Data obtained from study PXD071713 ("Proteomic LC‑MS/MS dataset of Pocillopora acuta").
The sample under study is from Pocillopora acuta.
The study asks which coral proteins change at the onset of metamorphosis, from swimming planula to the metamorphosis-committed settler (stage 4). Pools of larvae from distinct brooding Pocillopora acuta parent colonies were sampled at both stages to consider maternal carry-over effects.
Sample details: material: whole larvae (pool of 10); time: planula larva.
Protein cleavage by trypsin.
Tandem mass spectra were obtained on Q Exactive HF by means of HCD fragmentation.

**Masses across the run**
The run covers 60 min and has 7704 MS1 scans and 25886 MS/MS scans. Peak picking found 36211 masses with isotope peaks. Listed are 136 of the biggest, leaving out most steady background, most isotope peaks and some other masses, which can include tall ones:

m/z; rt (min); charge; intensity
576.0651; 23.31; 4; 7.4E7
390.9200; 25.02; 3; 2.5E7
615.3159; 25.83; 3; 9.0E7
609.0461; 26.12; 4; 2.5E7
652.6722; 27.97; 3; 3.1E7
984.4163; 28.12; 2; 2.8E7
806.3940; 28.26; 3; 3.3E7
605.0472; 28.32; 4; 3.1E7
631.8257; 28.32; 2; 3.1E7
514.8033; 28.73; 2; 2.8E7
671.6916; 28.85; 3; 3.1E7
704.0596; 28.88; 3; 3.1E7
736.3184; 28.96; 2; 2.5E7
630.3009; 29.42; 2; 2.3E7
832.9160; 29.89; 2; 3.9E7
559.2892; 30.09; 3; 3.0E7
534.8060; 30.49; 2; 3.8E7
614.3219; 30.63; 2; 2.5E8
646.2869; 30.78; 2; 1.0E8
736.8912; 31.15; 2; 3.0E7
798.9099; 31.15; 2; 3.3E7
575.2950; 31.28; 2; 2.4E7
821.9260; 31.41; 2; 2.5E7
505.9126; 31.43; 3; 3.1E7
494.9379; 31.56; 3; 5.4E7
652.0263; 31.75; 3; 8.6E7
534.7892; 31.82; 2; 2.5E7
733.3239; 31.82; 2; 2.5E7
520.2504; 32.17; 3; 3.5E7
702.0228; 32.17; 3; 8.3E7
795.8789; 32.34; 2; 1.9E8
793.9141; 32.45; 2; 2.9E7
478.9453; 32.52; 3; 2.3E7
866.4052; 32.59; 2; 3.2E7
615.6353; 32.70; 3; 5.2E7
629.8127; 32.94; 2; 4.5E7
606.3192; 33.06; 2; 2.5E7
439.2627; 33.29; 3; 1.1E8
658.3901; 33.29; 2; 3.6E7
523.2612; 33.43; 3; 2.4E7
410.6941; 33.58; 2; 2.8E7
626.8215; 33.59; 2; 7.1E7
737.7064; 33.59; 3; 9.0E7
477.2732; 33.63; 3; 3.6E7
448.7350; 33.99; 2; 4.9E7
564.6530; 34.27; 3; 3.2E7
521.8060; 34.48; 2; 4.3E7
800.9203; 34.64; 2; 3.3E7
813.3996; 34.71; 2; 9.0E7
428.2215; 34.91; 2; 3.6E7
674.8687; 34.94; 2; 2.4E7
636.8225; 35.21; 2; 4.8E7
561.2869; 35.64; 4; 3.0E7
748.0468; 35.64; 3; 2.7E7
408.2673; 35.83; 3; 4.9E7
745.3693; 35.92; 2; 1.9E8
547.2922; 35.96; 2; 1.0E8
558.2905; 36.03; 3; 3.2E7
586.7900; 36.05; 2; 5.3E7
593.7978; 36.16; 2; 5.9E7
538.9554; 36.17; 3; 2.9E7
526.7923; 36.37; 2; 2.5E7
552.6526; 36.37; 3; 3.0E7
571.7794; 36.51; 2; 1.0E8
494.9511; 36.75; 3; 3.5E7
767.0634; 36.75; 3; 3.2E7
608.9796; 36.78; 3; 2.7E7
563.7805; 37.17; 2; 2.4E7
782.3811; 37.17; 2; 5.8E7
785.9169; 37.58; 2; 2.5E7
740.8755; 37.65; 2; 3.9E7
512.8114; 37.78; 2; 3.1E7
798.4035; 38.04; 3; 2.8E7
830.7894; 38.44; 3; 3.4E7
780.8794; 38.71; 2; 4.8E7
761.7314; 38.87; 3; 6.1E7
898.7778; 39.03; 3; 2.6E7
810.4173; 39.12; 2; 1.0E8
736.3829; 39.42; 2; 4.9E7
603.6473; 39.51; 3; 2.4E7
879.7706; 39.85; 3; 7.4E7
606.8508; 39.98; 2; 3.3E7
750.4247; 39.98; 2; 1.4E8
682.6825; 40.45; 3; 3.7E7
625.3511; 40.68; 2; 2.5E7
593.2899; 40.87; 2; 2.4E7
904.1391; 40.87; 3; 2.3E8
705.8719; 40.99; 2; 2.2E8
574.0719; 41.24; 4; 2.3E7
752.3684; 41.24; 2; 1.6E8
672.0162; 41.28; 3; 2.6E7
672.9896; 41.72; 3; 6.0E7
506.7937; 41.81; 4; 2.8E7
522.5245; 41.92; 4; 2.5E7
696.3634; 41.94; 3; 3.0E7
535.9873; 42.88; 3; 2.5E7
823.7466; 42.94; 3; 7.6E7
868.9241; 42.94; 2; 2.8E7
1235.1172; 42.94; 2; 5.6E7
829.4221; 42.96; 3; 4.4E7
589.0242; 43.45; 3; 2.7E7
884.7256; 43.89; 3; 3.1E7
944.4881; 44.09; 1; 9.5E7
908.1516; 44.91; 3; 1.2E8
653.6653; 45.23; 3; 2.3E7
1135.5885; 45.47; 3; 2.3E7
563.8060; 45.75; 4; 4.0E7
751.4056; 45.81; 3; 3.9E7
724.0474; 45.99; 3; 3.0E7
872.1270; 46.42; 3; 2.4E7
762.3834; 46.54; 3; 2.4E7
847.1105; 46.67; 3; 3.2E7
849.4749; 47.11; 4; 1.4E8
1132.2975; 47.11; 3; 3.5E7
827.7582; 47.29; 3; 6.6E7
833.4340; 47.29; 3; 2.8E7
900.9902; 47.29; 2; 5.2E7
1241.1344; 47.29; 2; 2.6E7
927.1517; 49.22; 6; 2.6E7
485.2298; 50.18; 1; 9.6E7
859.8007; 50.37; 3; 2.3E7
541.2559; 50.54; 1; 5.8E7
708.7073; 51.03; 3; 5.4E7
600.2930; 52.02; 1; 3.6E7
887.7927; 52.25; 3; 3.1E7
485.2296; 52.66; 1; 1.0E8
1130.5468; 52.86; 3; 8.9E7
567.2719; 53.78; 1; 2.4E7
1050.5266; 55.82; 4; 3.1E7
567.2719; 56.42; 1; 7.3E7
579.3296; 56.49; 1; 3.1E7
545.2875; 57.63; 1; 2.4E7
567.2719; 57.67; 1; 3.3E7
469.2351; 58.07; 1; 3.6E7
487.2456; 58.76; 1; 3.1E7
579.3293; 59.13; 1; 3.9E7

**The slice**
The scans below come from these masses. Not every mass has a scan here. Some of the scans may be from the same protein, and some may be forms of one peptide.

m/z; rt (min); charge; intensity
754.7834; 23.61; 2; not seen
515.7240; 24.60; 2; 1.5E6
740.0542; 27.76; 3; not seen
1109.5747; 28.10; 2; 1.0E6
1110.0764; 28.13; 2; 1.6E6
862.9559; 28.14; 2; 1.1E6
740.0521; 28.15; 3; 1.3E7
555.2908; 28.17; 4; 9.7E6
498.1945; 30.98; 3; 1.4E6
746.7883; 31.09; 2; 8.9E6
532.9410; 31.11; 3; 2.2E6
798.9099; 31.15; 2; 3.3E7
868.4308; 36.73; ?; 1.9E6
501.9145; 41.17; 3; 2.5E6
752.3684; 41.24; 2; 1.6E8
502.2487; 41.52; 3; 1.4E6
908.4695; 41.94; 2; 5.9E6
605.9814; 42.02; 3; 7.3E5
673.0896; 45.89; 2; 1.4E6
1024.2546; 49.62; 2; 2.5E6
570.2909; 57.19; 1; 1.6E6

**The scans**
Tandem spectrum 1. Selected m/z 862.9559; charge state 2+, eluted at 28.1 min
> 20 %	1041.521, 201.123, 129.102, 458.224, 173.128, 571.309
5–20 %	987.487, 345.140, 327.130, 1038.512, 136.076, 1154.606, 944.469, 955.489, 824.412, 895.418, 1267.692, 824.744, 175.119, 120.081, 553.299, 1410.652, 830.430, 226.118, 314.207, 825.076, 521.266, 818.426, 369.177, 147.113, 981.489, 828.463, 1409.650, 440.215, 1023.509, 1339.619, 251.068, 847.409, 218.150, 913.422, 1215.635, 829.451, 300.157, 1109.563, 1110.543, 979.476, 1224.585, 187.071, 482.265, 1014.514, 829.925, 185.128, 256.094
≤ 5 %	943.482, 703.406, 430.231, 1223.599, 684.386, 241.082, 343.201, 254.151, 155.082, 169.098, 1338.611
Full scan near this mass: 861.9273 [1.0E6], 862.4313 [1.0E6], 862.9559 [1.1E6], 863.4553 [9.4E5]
Fragment ions: 147.113 (y1), 847.409 (y7), 944.469 (y8), 1041.521 (y9), 521.266 (y9^2+), 1154.606 (y10), 1267.692 (y11), 187.071 (b2), 345.140 (b4), 458.224 (b5), 571.309 (b6), 684.386 (b7), 129.102 (y1-H2O), 1023.509 (y9-H2O), 256.094 (b3-H2O), 327.130 (b4-H2O), 440.215 (b5-H2O), 553.299 (b6-H2O), 430.231 (a5), 343.201 (internal ASAI)
Candidates:
* DASAILLPPGEEEQKK (99%)
Source protein: Uncharacterized protein (pdam_00002945, A0A3M6U960, Pocillopora damicornis)

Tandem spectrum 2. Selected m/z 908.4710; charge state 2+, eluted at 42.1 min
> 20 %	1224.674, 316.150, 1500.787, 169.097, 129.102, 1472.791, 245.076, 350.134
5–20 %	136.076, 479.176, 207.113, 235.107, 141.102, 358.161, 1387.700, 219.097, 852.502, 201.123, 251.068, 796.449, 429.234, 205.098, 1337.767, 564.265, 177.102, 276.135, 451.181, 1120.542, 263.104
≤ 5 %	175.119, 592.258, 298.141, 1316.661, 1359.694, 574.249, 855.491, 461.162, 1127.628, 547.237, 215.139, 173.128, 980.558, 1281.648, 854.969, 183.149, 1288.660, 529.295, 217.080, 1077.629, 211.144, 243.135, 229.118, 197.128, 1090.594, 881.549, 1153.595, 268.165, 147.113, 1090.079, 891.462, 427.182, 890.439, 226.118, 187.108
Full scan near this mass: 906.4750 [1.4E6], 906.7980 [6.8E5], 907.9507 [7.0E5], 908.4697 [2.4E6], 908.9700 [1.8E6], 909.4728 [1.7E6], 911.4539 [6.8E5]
Fragment ions: 219.097 (y2), 316.150 (y3), 429.234 (y4), 852.502 (y8), 980.558 (y9), 1127.628 (y10), 1224.674 (y11), 1337.767 (y12), 235.107 (b2), 350.134 (b3), 479.176 (b4), 592.258 (b5), 1120.542 (b9), 1316.661 (b11), 1387.700 (b12), 1500.787 (b13), 298.141 (y3-H2O), 461.162 (b4-H2O), 574.249 (b5-H2O), 207.113 (a2), 451.181 (a4), 564.265 (a5), 1288.660 (a11), 1472.791 (a13), 141.102 (internal PA-CO), 169.097 (internal PA), 183.149 (internal LP-CO), 197.128 (internal PV), 211.144 (internal LP), 215.139 (internal EL-CO), 217.080 (internal DE-CO), 243.135 (internal EL), 245.076 (internal DE), 263.104 (internal FD), 268.165 (internal PVA), 276.135 (internal FQ), 358.161 (internal DEL)
Candidates:
* SFDELPFQRPVALPAE (99%)
Source protein: Uncharacterized protein (pdam_00002945, A0A3M6U960, Pocillopora damicornis)

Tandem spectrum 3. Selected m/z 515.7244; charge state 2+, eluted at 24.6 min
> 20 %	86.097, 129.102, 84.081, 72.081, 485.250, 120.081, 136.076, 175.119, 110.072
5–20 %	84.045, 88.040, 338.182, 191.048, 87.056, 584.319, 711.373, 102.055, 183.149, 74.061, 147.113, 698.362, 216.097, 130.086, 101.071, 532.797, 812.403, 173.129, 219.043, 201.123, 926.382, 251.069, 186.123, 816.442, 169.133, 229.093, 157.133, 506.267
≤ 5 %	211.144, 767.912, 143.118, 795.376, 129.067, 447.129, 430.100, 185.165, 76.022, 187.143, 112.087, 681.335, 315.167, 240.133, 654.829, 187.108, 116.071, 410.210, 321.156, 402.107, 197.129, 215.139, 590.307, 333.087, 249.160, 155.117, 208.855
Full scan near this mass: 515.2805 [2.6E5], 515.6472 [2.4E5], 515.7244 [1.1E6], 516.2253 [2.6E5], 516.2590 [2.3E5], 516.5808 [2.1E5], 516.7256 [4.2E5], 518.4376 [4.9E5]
Fragment ions: 175.119 (y1), 338.182 (y2), 485.250 (y3), 584.319 (y4), 698.362 (y5), 812.403 (y6), 219.043 (b2), 333.087 (b3), 447.129 (b4), 321.156 (y2-NH3), 681.335 (y5-NH3), 795.376 (y6-NH3), 430.100 (b4-NH3), 88.040 (a1), 191.048 (a2), 410.210 (internal VFY), 72.081 (imm. V), 87.056 (imm. N), 112.087 (imm. R-NH3), 120.081 (imm. F), 136.076 (imm. Y)
Candidates:
* DCNNVFYR (90%)
Source protein: Uncharacterized protein (pdam_00002945, A0A3M6U960, Pocillopora damicornis)

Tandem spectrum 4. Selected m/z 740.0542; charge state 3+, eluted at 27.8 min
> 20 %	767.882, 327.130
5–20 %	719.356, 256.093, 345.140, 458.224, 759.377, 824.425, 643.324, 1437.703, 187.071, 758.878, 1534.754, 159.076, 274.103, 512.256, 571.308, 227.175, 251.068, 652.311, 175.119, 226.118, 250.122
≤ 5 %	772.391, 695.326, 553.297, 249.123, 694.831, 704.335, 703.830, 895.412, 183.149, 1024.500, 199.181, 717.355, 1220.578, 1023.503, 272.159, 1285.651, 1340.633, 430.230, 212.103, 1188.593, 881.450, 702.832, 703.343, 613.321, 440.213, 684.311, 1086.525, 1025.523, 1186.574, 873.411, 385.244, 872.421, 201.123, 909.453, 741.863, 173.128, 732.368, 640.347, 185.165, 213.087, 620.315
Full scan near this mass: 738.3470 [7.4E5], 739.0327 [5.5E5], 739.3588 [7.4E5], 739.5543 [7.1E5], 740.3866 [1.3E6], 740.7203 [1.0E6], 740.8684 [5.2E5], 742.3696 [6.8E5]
Relative to scan 1, this peptide measures about 493.24 Da heavier. Recurring here: that scan's b2, b4, b5 and b6. Moved by the same mass, divided by the ion's charge: scan 1's y1 to 640.347 (y5 here), y8 to 1437.703 (y12 here), y9 to 1534.754 (y13 here), y9^2+ to 767.882 (y13^2+ here).
Fragment ions: 250.122 (y2), 512.256 (y4), 640.347 (y5), 1437.703 (y12), 719.356 (y12^2+), 1534.754 (y13), 767.882 (y13^2+), 824.425 (y14^2+), 187.071 (b2), 274.103 (b3), 345.140 (b4), 458.224 (b5), 571.308 (b6), 758.878 (y13-H2O^2+), 256.093 (b3-H2O), 327.130 (b4-H2O), 440.213 (b5-H2O), 553.297 (b6-H2O), 159.076 (a2), 430.230 (a5), 199.181 (internal IL-CO), 227.175 (internal IL), 272.159 (internal SAI), 385.244 (internal SAIL), 759.377 (y13-H2O^2+ isotope)
Candidates:
* DASAILLPPGEEEQKKYVCK (90%)
Source protein: Uncharacterized protein (pdam_00002945, A0A3M6U960, Pocillopora damicornis)

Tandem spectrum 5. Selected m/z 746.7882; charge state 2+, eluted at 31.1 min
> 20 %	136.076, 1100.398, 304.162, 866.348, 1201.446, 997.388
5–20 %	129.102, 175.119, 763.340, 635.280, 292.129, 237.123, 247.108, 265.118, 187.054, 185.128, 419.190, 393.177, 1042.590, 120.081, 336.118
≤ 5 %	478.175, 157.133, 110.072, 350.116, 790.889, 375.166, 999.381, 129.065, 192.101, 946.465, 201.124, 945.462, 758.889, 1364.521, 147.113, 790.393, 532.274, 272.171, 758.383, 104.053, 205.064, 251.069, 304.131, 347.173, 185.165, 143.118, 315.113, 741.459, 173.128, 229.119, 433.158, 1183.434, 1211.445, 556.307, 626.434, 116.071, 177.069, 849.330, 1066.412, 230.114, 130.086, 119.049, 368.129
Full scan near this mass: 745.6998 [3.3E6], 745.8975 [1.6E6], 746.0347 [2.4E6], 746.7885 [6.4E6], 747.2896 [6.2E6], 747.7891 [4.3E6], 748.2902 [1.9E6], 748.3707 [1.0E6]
Fragment ions: 175.119 (y1), 304.162 (y2), 419.190 (y3), 532.274 (y4), 635.280 (y5), 763.340 (y6), 866.348 (y7), 997.388 (y8), 1100.398 (y9), 1201.446 (y10), 1364.521 (y11), 129.065 (b2), 292.129 (b3), 393.177 (b4), 849.330 (y7-NH3), 1183.434 (y10-H2O), 375.166 (b4-H2O), 478.175 (b5-H2O), 177.069 (internal TC-CO), 187.054 (internal TC-H2O), 201.124 (internal ID-CO), 205.064 (internal TC), 229.119 (internal ID), 237.123 (internal YT-CO), 247.108 (internal YT-H2O), 265.118 (internal YT), 350.116 (internal YTC-H2O), 368.129 (internal YTC), 104.053 (imm. M), 136.076 (imm. Y)
Candidates:
* GAYTCMCQCIDER (90%)
Source protein: Uncharacterized protein (pdam_00002945, A0A3M6U960, Pocillopora damicornis)

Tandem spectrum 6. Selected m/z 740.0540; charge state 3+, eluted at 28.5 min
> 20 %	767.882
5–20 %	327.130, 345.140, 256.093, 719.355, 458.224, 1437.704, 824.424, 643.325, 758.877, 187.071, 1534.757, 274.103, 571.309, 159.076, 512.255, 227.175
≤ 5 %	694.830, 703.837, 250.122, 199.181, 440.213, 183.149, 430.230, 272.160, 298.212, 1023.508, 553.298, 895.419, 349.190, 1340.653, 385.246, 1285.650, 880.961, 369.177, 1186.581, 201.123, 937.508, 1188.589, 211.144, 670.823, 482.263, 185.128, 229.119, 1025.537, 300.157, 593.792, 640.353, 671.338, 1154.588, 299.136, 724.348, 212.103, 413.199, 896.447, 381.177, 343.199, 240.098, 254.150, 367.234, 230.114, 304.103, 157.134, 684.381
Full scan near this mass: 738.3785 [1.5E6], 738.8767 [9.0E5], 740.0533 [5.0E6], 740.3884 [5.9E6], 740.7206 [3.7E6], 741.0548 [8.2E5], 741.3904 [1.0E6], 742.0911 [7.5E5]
Same precursor as scan 4. The peaks in common include that scan's y2, y4, y5, y12, y12^2+, y13, y13^2+ and y14^2+.
Fragment ions: 250.122 (y2), 349.190 (y3), 512.255 (y4), 640.353 (y5), 1025.537 (y8), 1154.588 (y9), 1340.653 (y11), 670.823 (y11^2+), 1437.704 (y12), 719.355 (y12^2+), 1534.757 (y13), 767.882 (y13^2+), 824.424 (y14^2+), 880.961 (y15^2+), 937.508 (y16^2+), 187.071 (b2), 274.103 (b3), 345.140 (b4), 458.224 (b5), 571.309 (b6), 758.877 (y13-H2O^2+), 256.093 (b3-H2O), 327.130 (b4-H2O), 440.213 (b5-H2O), 553.298 (b6-H2O), 159.076 (a2), 430.230 (a5), 157.134 (internal AI-CO), 183.149 (internal LP-CO), 185.128 (internal AI), 199.181 (internal IL-CO), 211.144 (internal LP), 212.103 (internal ASA-H2O), 227.175 (internal IL), 230.114 (internal ASA), 254.150 (internal SAI-H2O), 272.160 (internal SAI), 298.212 (internal AIL), 343.199 (internal ASAI), 381.177 (internal PPGE), 385.246 (internal SAIL)
Candidates:
* DASAILLPPGEEEQKKYVCK (90%)
Source protein: Uncharacterized protein (pdam_00002945, A0A3M6U960, Pocillopora damicornis)

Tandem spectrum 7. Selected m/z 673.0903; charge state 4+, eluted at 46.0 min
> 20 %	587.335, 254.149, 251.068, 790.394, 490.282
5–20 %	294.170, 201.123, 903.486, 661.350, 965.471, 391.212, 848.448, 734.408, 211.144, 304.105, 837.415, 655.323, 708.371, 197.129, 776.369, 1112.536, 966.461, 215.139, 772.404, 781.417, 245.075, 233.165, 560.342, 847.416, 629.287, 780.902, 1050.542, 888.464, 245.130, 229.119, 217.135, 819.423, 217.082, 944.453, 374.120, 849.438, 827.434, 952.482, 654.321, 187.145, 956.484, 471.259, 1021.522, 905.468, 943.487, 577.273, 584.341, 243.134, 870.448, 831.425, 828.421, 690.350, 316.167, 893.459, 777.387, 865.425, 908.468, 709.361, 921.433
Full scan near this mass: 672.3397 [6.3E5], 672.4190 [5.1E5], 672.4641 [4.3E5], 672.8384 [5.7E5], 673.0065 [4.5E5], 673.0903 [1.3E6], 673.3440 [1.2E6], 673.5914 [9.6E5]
Fragment ions: 391.212 (y3), 490.282 (y4), 587.335 (y5), 294.170 (y5^2+), 734.408 (y6), 848.448 (y7), 211.144 (b2), 471.259 (b4), 584.341 (b5), 827.434 (b7), 956.484 (b8), 831.425 (y7-NH3), 847.416 (b14-H2O^2+), 316.167 (internal VLC)
Candidates:
* LPPYLQDETKYLSYENFPVLCR selected as M+1 (90%)
Source protein: Uncharacterized protein (pdam_00002945, A0A3M6U960, Pocillopora damicornis)

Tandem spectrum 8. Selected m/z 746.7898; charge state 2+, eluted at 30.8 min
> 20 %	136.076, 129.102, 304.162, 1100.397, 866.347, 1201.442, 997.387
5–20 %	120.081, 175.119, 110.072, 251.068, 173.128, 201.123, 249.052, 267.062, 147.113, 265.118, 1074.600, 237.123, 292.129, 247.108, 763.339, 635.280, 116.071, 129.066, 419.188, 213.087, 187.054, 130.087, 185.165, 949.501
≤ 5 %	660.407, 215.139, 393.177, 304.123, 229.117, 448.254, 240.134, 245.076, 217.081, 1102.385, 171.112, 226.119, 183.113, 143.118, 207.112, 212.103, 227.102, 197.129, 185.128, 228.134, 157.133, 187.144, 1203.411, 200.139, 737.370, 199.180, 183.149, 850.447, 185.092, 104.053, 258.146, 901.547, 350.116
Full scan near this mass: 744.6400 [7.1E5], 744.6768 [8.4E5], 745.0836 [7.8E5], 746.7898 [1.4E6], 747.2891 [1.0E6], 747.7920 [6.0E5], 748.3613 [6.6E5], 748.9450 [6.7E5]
Same precursor as scan 5 and at about the same time. The peaks in common include that scan's y2, y3, y5, y6, y7, y8, y9 and y10.
Fragment ions: 175.119 (y1), 304.162 (y2), 419.188 (y3), 635.280 (y5), 763.339 (y6), 866.347 (y7), 997.387 (y8), 1100.397 (y9), 1201.442 (y10), 129.066 (b2), 292.129 (b3), 393.177 (b4), 201.123 (internal ID-CO), 217.081 (internal DE-CO), 229.117 (internal ID), 237.123 (internal YT-CO), 245.076 (internal DE), 247.108 (internal YT-H2O), 265.118 (internal YT), 104.053 (imm. M), 136.076 (imm. Y)
Candidates:
* GAYTCMCQCIDER (90%)
Source protein: Uncharacterized protein (pdam_00002945, A0A3M6U960, Pocillopora damicornis)

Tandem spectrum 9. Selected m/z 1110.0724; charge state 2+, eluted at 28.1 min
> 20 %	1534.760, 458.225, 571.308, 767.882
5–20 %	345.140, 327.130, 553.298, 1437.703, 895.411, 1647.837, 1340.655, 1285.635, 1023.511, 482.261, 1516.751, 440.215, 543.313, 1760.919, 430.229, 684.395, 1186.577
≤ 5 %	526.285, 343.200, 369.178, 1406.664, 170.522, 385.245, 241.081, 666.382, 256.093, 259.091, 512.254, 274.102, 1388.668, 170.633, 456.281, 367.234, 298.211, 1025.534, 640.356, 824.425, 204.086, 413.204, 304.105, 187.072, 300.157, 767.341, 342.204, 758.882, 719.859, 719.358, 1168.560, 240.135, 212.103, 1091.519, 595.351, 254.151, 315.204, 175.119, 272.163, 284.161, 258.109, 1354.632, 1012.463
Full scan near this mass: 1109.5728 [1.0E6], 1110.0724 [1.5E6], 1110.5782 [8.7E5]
Fragment ions: 512.254 (y4), 640.356 (y5), 1025.534 (y8), 1340.655 (y11), 1437.703 (y12), 719.358 (y12^2+), 1534.760 (y13), 767.882 (y13^2+), 1647.837 (y14), 824.425 (y14^2+), 1760.919 (y15), 187.072 (b2), 274.102 (b3), 345.140 (b4), 458.225 (b5), 571.308 (b6), 684.395 (b7), 1516.751 (y13-H2O), 758.882 (y13-H2O^2+), 256.093 (b3-H2O), 327.130 (b4-H2O), 440.215 (b5-H2O), 553.298 (b6-H2O), 666.382 (b7-H2O), 430.229 (a5), 543.313 (a6), 241.081 (internal EE-H2O), 254.151 (internal SAI-H2O), 258.109 (internal EQ), 259.091 (internal EE), 272.163 (internal SAI), 298.211 (internal AIL), 343.200 (internal ASAI), 385.245 (internal SAIL), 719.859 (y12^2+ isotope)
Candidates:
* DASAILLPPGEEEQKKYVCK selected as M+1 (90%)
Source protein: Uncharacterized protein (pdam_00002945, A0A3M6U960, Pocillopora damicornis)

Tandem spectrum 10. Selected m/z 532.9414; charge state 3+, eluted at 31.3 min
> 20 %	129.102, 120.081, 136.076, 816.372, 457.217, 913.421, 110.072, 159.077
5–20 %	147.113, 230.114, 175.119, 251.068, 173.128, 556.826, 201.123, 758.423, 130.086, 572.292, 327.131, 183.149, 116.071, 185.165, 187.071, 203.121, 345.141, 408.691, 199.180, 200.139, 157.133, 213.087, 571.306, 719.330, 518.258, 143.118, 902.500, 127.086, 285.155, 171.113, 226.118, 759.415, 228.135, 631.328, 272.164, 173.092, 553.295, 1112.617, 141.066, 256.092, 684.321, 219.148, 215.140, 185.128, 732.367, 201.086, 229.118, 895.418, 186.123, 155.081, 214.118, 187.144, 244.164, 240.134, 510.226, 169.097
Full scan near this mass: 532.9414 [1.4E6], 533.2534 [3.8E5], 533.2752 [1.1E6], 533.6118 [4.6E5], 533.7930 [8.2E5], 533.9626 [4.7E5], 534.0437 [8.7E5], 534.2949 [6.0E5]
Compared with scan 1, this peptide measures about 128.09 Da lighter. Shared peaks include that scan's b2, b4, b6 and y1. Shifted by that mass, divided by the ion's charge: scan 1's y7 to 719.330 (y6 here), y8 to 816.372 (y7 here), y9 to 913.421 (y8 here), y9^2+ to 457.217 (y8^2+ here).
Fragment ions: 147.113 (y1), 719.330 (y6), 816.372 (y7), 408.691 (y7^2+), 913.421 (y8), 457.217 (y8^2+), 187.071 (b2), 345.141 (b4), 571.306 (b6), 129.102 (y1-H2O), 130.086 (y1-NH3), 895.418 (y8-H2O), 256.092 (b3-H2O), 327.131 (b4-H2O), 553.295 (b6-H2O), 159.077 (a2), 230.114 (internal ASA)
Candidates:
* DASAILLPPGEEEQK (99%)
Source protein: Uncharacterized protein (pdam_00002945, A0A3M6U960, Pocillopora damicornis)

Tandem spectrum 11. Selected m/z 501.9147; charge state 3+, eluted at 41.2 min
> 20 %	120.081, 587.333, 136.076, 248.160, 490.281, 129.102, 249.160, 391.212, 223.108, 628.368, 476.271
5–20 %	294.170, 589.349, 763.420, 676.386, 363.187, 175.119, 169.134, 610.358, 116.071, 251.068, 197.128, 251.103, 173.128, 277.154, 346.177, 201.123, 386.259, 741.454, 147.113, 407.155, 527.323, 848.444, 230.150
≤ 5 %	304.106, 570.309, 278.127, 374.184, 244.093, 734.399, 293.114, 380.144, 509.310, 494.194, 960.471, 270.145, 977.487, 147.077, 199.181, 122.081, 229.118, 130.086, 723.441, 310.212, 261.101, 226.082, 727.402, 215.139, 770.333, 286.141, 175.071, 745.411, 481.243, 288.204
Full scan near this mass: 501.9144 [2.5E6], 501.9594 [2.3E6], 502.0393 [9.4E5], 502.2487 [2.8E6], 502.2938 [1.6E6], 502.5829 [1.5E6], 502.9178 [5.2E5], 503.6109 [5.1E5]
Fragment ions: 175.119 (y1), 278.127 (y2), 391.212 (y3), 490.281 (y4), 587.333 (y5), 294.170 (y5^2+), 734.399 (y6), 848.444 (y7), 977.487 (y8), 277.154 (b2), 770.333 (b6), 261.101 (y2-NH3), 374.184 (y3-NH3), 570.309 (y5-NH3), 346.177 (b3-H2O), 249.160 (a2), 169.134 (internal PV-CO), 173.128 (internal LS-CO), 197.128 (internal PV), 201.123 (internal LS), 223.108 (internal SY-CO), 226.082 (internal EN-H2O), 244.093 (internal EN), 251.103 (internal SY), 293.114 (internal YE), 310.212 (internal PVL), 380.144 (internal SYE), 407.155 (internal YEN), 120.081 (imm. F), 136.076 (imm. Y)
Candidates:
* YLSYENFPVLCR (90%)
Source protein: Uncharacterized protein (pdam_00002945, A0A3M6U960, Pocillopora damicornis)
Another precursor seems to contribute: DGIKLTLSSLIDTK, 3+, precursor 501.96. Ions: 147.113 (y1), 248.160 (y2), 286.141 (b3), 363.187 (y3), 476.271 (y4), 628.368 (b6), 676.386 (y6), 741.454 (b7), 763.420 (y7)

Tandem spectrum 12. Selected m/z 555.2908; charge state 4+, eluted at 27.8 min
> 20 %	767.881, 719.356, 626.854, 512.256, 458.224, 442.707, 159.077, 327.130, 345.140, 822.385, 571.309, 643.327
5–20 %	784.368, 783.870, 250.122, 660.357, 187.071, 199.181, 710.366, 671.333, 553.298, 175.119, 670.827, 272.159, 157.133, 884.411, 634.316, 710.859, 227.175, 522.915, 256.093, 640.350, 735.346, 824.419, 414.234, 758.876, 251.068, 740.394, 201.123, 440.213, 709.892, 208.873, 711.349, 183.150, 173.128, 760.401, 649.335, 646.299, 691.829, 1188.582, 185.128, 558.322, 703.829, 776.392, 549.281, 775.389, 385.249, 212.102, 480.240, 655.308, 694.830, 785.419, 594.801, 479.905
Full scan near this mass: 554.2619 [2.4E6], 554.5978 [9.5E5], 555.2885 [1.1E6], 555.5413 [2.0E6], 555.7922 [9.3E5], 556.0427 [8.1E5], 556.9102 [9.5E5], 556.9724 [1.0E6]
Same neutral mass as scan 6, in a different charge state. Shared peaks include scan 6's b6, y2, y4, y5, y11^2+, y12^2+, y13^2+ and y14^2+.
Fragment ions: 250.122 (y2), 512.256 (y4), 640.350 (y5), 670.827 (y11^2+), 719.356 (y12^2+), 479.905 (y12^3+), 767.881 (y13^2+), 824.419 (y14^2+), 187.071 (b2), 345.140 (b4), 458.224 (b5), 571.309 (b6), 758.876 (y13-H2O^2+), 256.093 (b3-H2O), 327.130 (b4-H2O), 440.213 (b5-H2O), 553.298 (b6-H2O), 159.077 (a2), 157.133 (internal AI-CO), 185.128 (internal AI), 199.181 (internal IL-CO), 227.175 (internal IL), 272.159 (internal SAI), 480.240 (y12^3+ isotope), 671.333 (y11^2+ isotope)
Candidates:
* DASAILLPPGEEEQKKYVCK (90%)
Source protein: Uncharacterized protein (pdam_00002945, A0A3M6U960, Pocillopora damicornis)

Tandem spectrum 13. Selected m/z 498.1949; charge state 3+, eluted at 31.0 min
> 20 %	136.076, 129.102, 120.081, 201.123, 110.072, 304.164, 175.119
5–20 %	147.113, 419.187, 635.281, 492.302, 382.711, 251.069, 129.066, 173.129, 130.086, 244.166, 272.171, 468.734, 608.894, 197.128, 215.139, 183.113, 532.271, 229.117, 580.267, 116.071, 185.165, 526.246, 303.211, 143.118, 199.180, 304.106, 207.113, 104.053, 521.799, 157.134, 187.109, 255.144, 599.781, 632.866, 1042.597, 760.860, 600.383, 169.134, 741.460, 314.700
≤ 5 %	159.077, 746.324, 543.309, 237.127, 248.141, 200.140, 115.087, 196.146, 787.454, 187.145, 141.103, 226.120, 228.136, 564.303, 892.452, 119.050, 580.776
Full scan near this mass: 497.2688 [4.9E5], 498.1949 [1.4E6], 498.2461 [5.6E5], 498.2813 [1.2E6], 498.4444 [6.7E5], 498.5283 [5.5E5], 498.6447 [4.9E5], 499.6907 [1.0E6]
Same neutral mass as scan 5, in a different charge state and at about the same time. The peaks in common include that scan's b2, y1, y2, y3, y4 and y5.
Fragment ions: 175.119 (y1), 304.164 (y2), 419.187 (y3), 532.271 (y4), 635.281 (y5), 129.066 (b2), 746.324 (y6-NH3), 104.053 (imm. M), 136.076 (imm. Y)
Candidates:
* GAYTCMCQCIDER (90%)
Source protein: Uncharacterized protein (pdam_00002945, A0A3M6U960, Pocillopora damicornis)

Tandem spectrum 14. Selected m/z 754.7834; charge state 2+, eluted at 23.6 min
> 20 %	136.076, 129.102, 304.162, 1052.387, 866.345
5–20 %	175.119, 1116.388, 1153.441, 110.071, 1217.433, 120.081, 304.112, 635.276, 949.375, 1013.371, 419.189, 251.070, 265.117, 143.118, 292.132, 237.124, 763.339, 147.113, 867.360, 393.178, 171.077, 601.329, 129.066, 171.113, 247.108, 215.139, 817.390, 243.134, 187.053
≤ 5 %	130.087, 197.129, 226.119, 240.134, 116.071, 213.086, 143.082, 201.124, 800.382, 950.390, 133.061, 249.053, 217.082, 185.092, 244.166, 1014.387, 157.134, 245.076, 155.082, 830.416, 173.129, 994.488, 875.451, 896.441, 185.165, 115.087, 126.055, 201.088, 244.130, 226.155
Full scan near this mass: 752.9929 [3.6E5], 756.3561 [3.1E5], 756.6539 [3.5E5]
Against scan 8, the neutral mass is about 15.99 Da heavier. Recurring here: that scan's b3, b4, y1, y2, y3, y5, y6 and y7. Moved by the same mass: scan 8's y8 to 1013.371, y9 to 1116.388, y10 to 1217.433.
Fragment ions: 175.119 (y1), 304.162 (y2), 419.189 (y3), 635.276 (y5), 763.339 (y6), 866.345 (y7), 1013.371 (y8), 1116.388 (y9), 1217.433 (y10), 129.066 (b2), 292.132 (b3), 393.178 (b4), 1153.441 (y10-CH4SO), 217.082 (internal DE-CO), 237.124 (internal YT-CO), 245.076 (internal DE), 247.108 (internal YT-H2O), 265.117 (internal YT), 136.076 (imm. Y)
Candidates:
* GAYTCM[+15.9949]CQCIDER (90%)
Source protein: Uncharacterized protein (pdam_00002945, A0A3M6U960, Pocillopora damicornis)

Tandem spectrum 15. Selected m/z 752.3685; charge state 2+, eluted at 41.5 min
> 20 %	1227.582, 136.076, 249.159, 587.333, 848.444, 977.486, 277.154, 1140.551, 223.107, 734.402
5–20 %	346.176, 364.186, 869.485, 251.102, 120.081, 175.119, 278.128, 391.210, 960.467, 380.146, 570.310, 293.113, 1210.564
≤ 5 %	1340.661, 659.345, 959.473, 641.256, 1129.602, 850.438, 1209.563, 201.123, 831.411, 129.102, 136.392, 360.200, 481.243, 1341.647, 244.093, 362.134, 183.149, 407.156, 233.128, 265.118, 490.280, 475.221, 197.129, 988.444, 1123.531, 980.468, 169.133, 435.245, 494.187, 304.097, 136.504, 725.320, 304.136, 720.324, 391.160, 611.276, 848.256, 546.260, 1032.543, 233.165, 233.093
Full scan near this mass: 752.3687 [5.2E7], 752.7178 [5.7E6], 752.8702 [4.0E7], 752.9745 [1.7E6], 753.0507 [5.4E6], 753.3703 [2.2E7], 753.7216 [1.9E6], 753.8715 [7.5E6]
The same neutral mass as scan 11, at another charge and at about the same time. Shared peaks include scan 11's y1, y2, y3, y4, y5, y6, y7 and y8.
Fragment ions: 175.119 (y1), 278.128 (y2), 391.210 (y3), 490.280 (y4), 587.333 (y5), 734.402 (y6), 848.444 (y7), 977.486 (y8), 1140.551 (y9), 1227.582 (y10), 1340.661 (y11), 277.154 (b2), 364.186 (b3), 570.310 (y5-NH3), 831.411 (y7-NH3), 959.473 (y8-H2O), 960.467 (y8-NH3), 1123.531 (y9-NH3), 1210.564 (y10-NH3), 346.176 (b3-H2O), 249.159 (a2), 169.133 (internal PV-CO), 197.129 (internal PV), 201.123 (internal LS), 223.107 (internal SY-CO), 233.093 (internal SY-H2O), 244.093 (internal EN), 251.102 (internal SY), 265.118 (internal YE-CO), 293.113 (internal YE), 362.134 (internal SYE-H2O), 380.146 (internal SYE), 391.160 (internal ENF), 407.156 (internal YEN), 494.187 (internal SYEN), 120.081 (imm. F), 136.076 (imm. Y)
Candidates:
* YLSYENFPVLCR (90%)
Source protein: Uncharacterized protein (pdam_00002945, A0A3M6U960, Pocillopora damicornis)

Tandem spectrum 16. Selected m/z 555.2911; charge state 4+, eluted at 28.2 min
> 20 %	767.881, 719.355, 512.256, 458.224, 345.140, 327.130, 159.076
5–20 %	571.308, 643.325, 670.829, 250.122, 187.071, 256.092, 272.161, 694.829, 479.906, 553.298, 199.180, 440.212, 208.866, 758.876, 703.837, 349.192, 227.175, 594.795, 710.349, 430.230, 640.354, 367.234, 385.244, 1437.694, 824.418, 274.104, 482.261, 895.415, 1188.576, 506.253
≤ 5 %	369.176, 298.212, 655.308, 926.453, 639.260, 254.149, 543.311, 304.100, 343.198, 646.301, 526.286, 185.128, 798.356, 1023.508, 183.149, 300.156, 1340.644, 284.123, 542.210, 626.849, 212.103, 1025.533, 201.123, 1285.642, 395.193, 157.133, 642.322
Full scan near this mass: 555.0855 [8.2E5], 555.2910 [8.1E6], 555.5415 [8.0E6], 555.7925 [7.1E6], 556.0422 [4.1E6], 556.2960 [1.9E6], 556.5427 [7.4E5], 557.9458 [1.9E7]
Same precursor as scan 12 and at about the same time. Recurring here: scan 12's y2, y4, y5, y11^2+, y12^2+, y12^3+, y13^2+ and y14^2+.
Fragment ions: 250.122 (y2), 349.192 (y3), 512.256 (y4), 640.354 (y5), 642.322 (y10^2+), 1340.644 (y11), 670.829 (y11^2+), 1437.694 (y12), 719.355 (y12^2+), 479.906 (y12^3+), 767.881 (y13^2+), 824.418 (y14^2+), 187.071 (b2), 274.104 (b3), 345.140 (b4), 458.224 (b5), 571.308 (b6), 710.349 (y12-H2O^2+), 758.876 (y13-H2O^2+), 256.092 (b3-H2O), 327.130 (b4-H2O), 440.212 (b5-H2O), 553.298 (b6-H2O), 159.076 (a2), 430.230 (a5), 543.311 (a6), 157.133 (internal AI-CO), 185.128 (internal AI), 199.180 (internal IL-CO), 227.175 (internal IL), 254.149 (internal SAI-H2O), 272.161 (internal SAI), 284.123 (internal PGE), 298.212 (internal AIL), 343.198 (internal ASAI), 385.244 (internal SAIL), 542.210 (internal PGEEE), 639.260 (internal PPGEEE)
Candidates:
* DASAILLPPGEEEQKKYVCK (90%)
Source protein: Uncharacterized protein (pdam_00002945, A0A3M6U960, Pocillopora damicornis)

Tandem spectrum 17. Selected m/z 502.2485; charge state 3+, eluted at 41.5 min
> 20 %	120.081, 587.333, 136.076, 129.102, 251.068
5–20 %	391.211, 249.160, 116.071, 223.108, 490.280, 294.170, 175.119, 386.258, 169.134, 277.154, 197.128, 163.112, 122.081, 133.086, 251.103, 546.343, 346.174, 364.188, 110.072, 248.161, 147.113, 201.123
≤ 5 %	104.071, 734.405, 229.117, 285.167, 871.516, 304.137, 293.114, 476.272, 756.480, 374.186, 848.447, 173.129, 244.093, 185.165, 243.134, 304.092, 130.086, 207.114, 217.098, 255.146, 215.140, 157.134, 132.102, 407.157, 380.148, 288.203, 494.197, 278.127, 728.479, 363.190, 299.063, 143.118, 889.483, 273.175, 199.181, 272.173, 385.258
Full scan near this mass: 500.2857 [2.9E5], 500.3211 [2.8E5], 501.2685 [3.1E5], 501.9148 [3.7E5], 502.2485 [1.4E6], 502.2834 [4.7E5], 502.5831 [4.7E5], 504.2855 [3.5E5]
Fragment ions: 175.119 (y1), 278.127 (y2), 391.211 (y3), 490.280 (y4), 587.333 (y5), 294.170 (y5^2+), 734.405 (y6), 848.447 (y7), 277.154 (b2), 364.188 (b3), 374.186 (y3-NH3), 346.174 (b3-H2O), 249.160 (a2), 169.134 (internal PV-CO), 173.129 (internal LS-CO), 197.128 (internal PV), 201.123 (internal LS), 223.108 (internal SY-CO), 244.093 (internal EN), 251.103 (internal SY), 293.114 (internal YE), 407.157 (internal YEN), 120.081 (imm. F), 136.076 (imm. Y)
Candidates:
* YLSYENFPVLCR selected as M+1 (90%)
Source protein: Uncharacterized protein (pdam_00002945, A0A3M6U960, Pocillopora damicornis)

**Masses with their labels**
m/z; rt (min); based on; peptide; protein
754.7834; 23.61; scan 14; GAYTCM[+15.9949]CQCIDER; Uncharacterized protein (A0A3M6U960)
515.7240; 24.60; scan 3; DCNNVFYR; Uncharacterized protein (A0A3M6U960)
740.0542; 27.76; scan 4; DASAILLPPGEEEQKKYVCK; Uncharacterized protein (A0A3M6U960)
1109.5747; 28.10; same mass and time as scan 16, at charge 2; DASAILLPPGEEEQKKYVCK; Uncharacterized protein (A0A3M6U960)
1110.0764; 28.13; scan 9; DASAILLPPGEEEQKKYVCK selected as M+1; Uncharacterized protein (A0A3M6U960)
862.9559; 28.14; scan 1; DASAILLPPGEEEQKK; Uncharacterized protein (A0A3M6U960)
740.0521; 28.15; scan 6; DASAILLPPGEEEQKKYVCK; Uncharacterized protein (A0A3M6U960)
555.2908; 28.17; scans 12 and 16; DASAILLPPGEEEQKKYVCK; Uncharacterized protein (A0A3M6U960)
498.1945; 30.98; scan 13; GAYTCMCQCIDER; Uncharacterized protein (A0A3M6U960)
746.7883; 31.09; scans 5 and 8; GAYTCMCQCIDER; Uncharacterized protein (A0A3M6U960)
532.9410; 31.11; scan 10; DASAILLPPGEEEQK; Uncharacterized protein (A0A3M6U960)
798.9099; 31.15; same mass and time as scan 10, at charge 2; DASAILLPPGEEEQK; Uncharacterized protein (A0A3M6U960)
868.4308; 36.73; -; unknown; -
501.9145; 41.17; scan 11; YLSYENFPVLCR; Uncharacterized protein (A0A3M6U960)
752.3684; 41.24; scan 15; YLSYENFPVLCR; Uncharacterized protein (A0A3M6U960)
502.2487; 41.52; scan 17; YLSYENFPVLCR selected as M+1; Uncharacterized protein (A0A3M6U960)
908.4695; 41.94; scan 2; SFDELPFQRPVALPAE; Uncharacterized protein (A0A3M6U960)
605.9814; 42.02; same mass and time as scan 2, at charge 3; SFDELPFQRPVALPAE; Uncharacterized protein (A0A3M6U960)
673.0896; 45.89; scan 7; LPPYLQDETKYLSYENFPVLCR selected as M+1; Uncharacterized protein (A0A3M6U960)
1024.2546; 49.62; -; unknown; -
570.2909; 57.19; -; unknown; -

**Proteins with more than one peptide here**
- Scans 1, 2, 3, 4, 5, 6, 7, 8, 9, 10, 11, 12, 13, 14, 15, 16 and 17: 8 peptides of Uncharacterized protein (pdam_00002945, A0A3M6U960, Pocillopora damicornis). These scans cover residues 74-115, 123-130 and 144-172 of its 187 residues.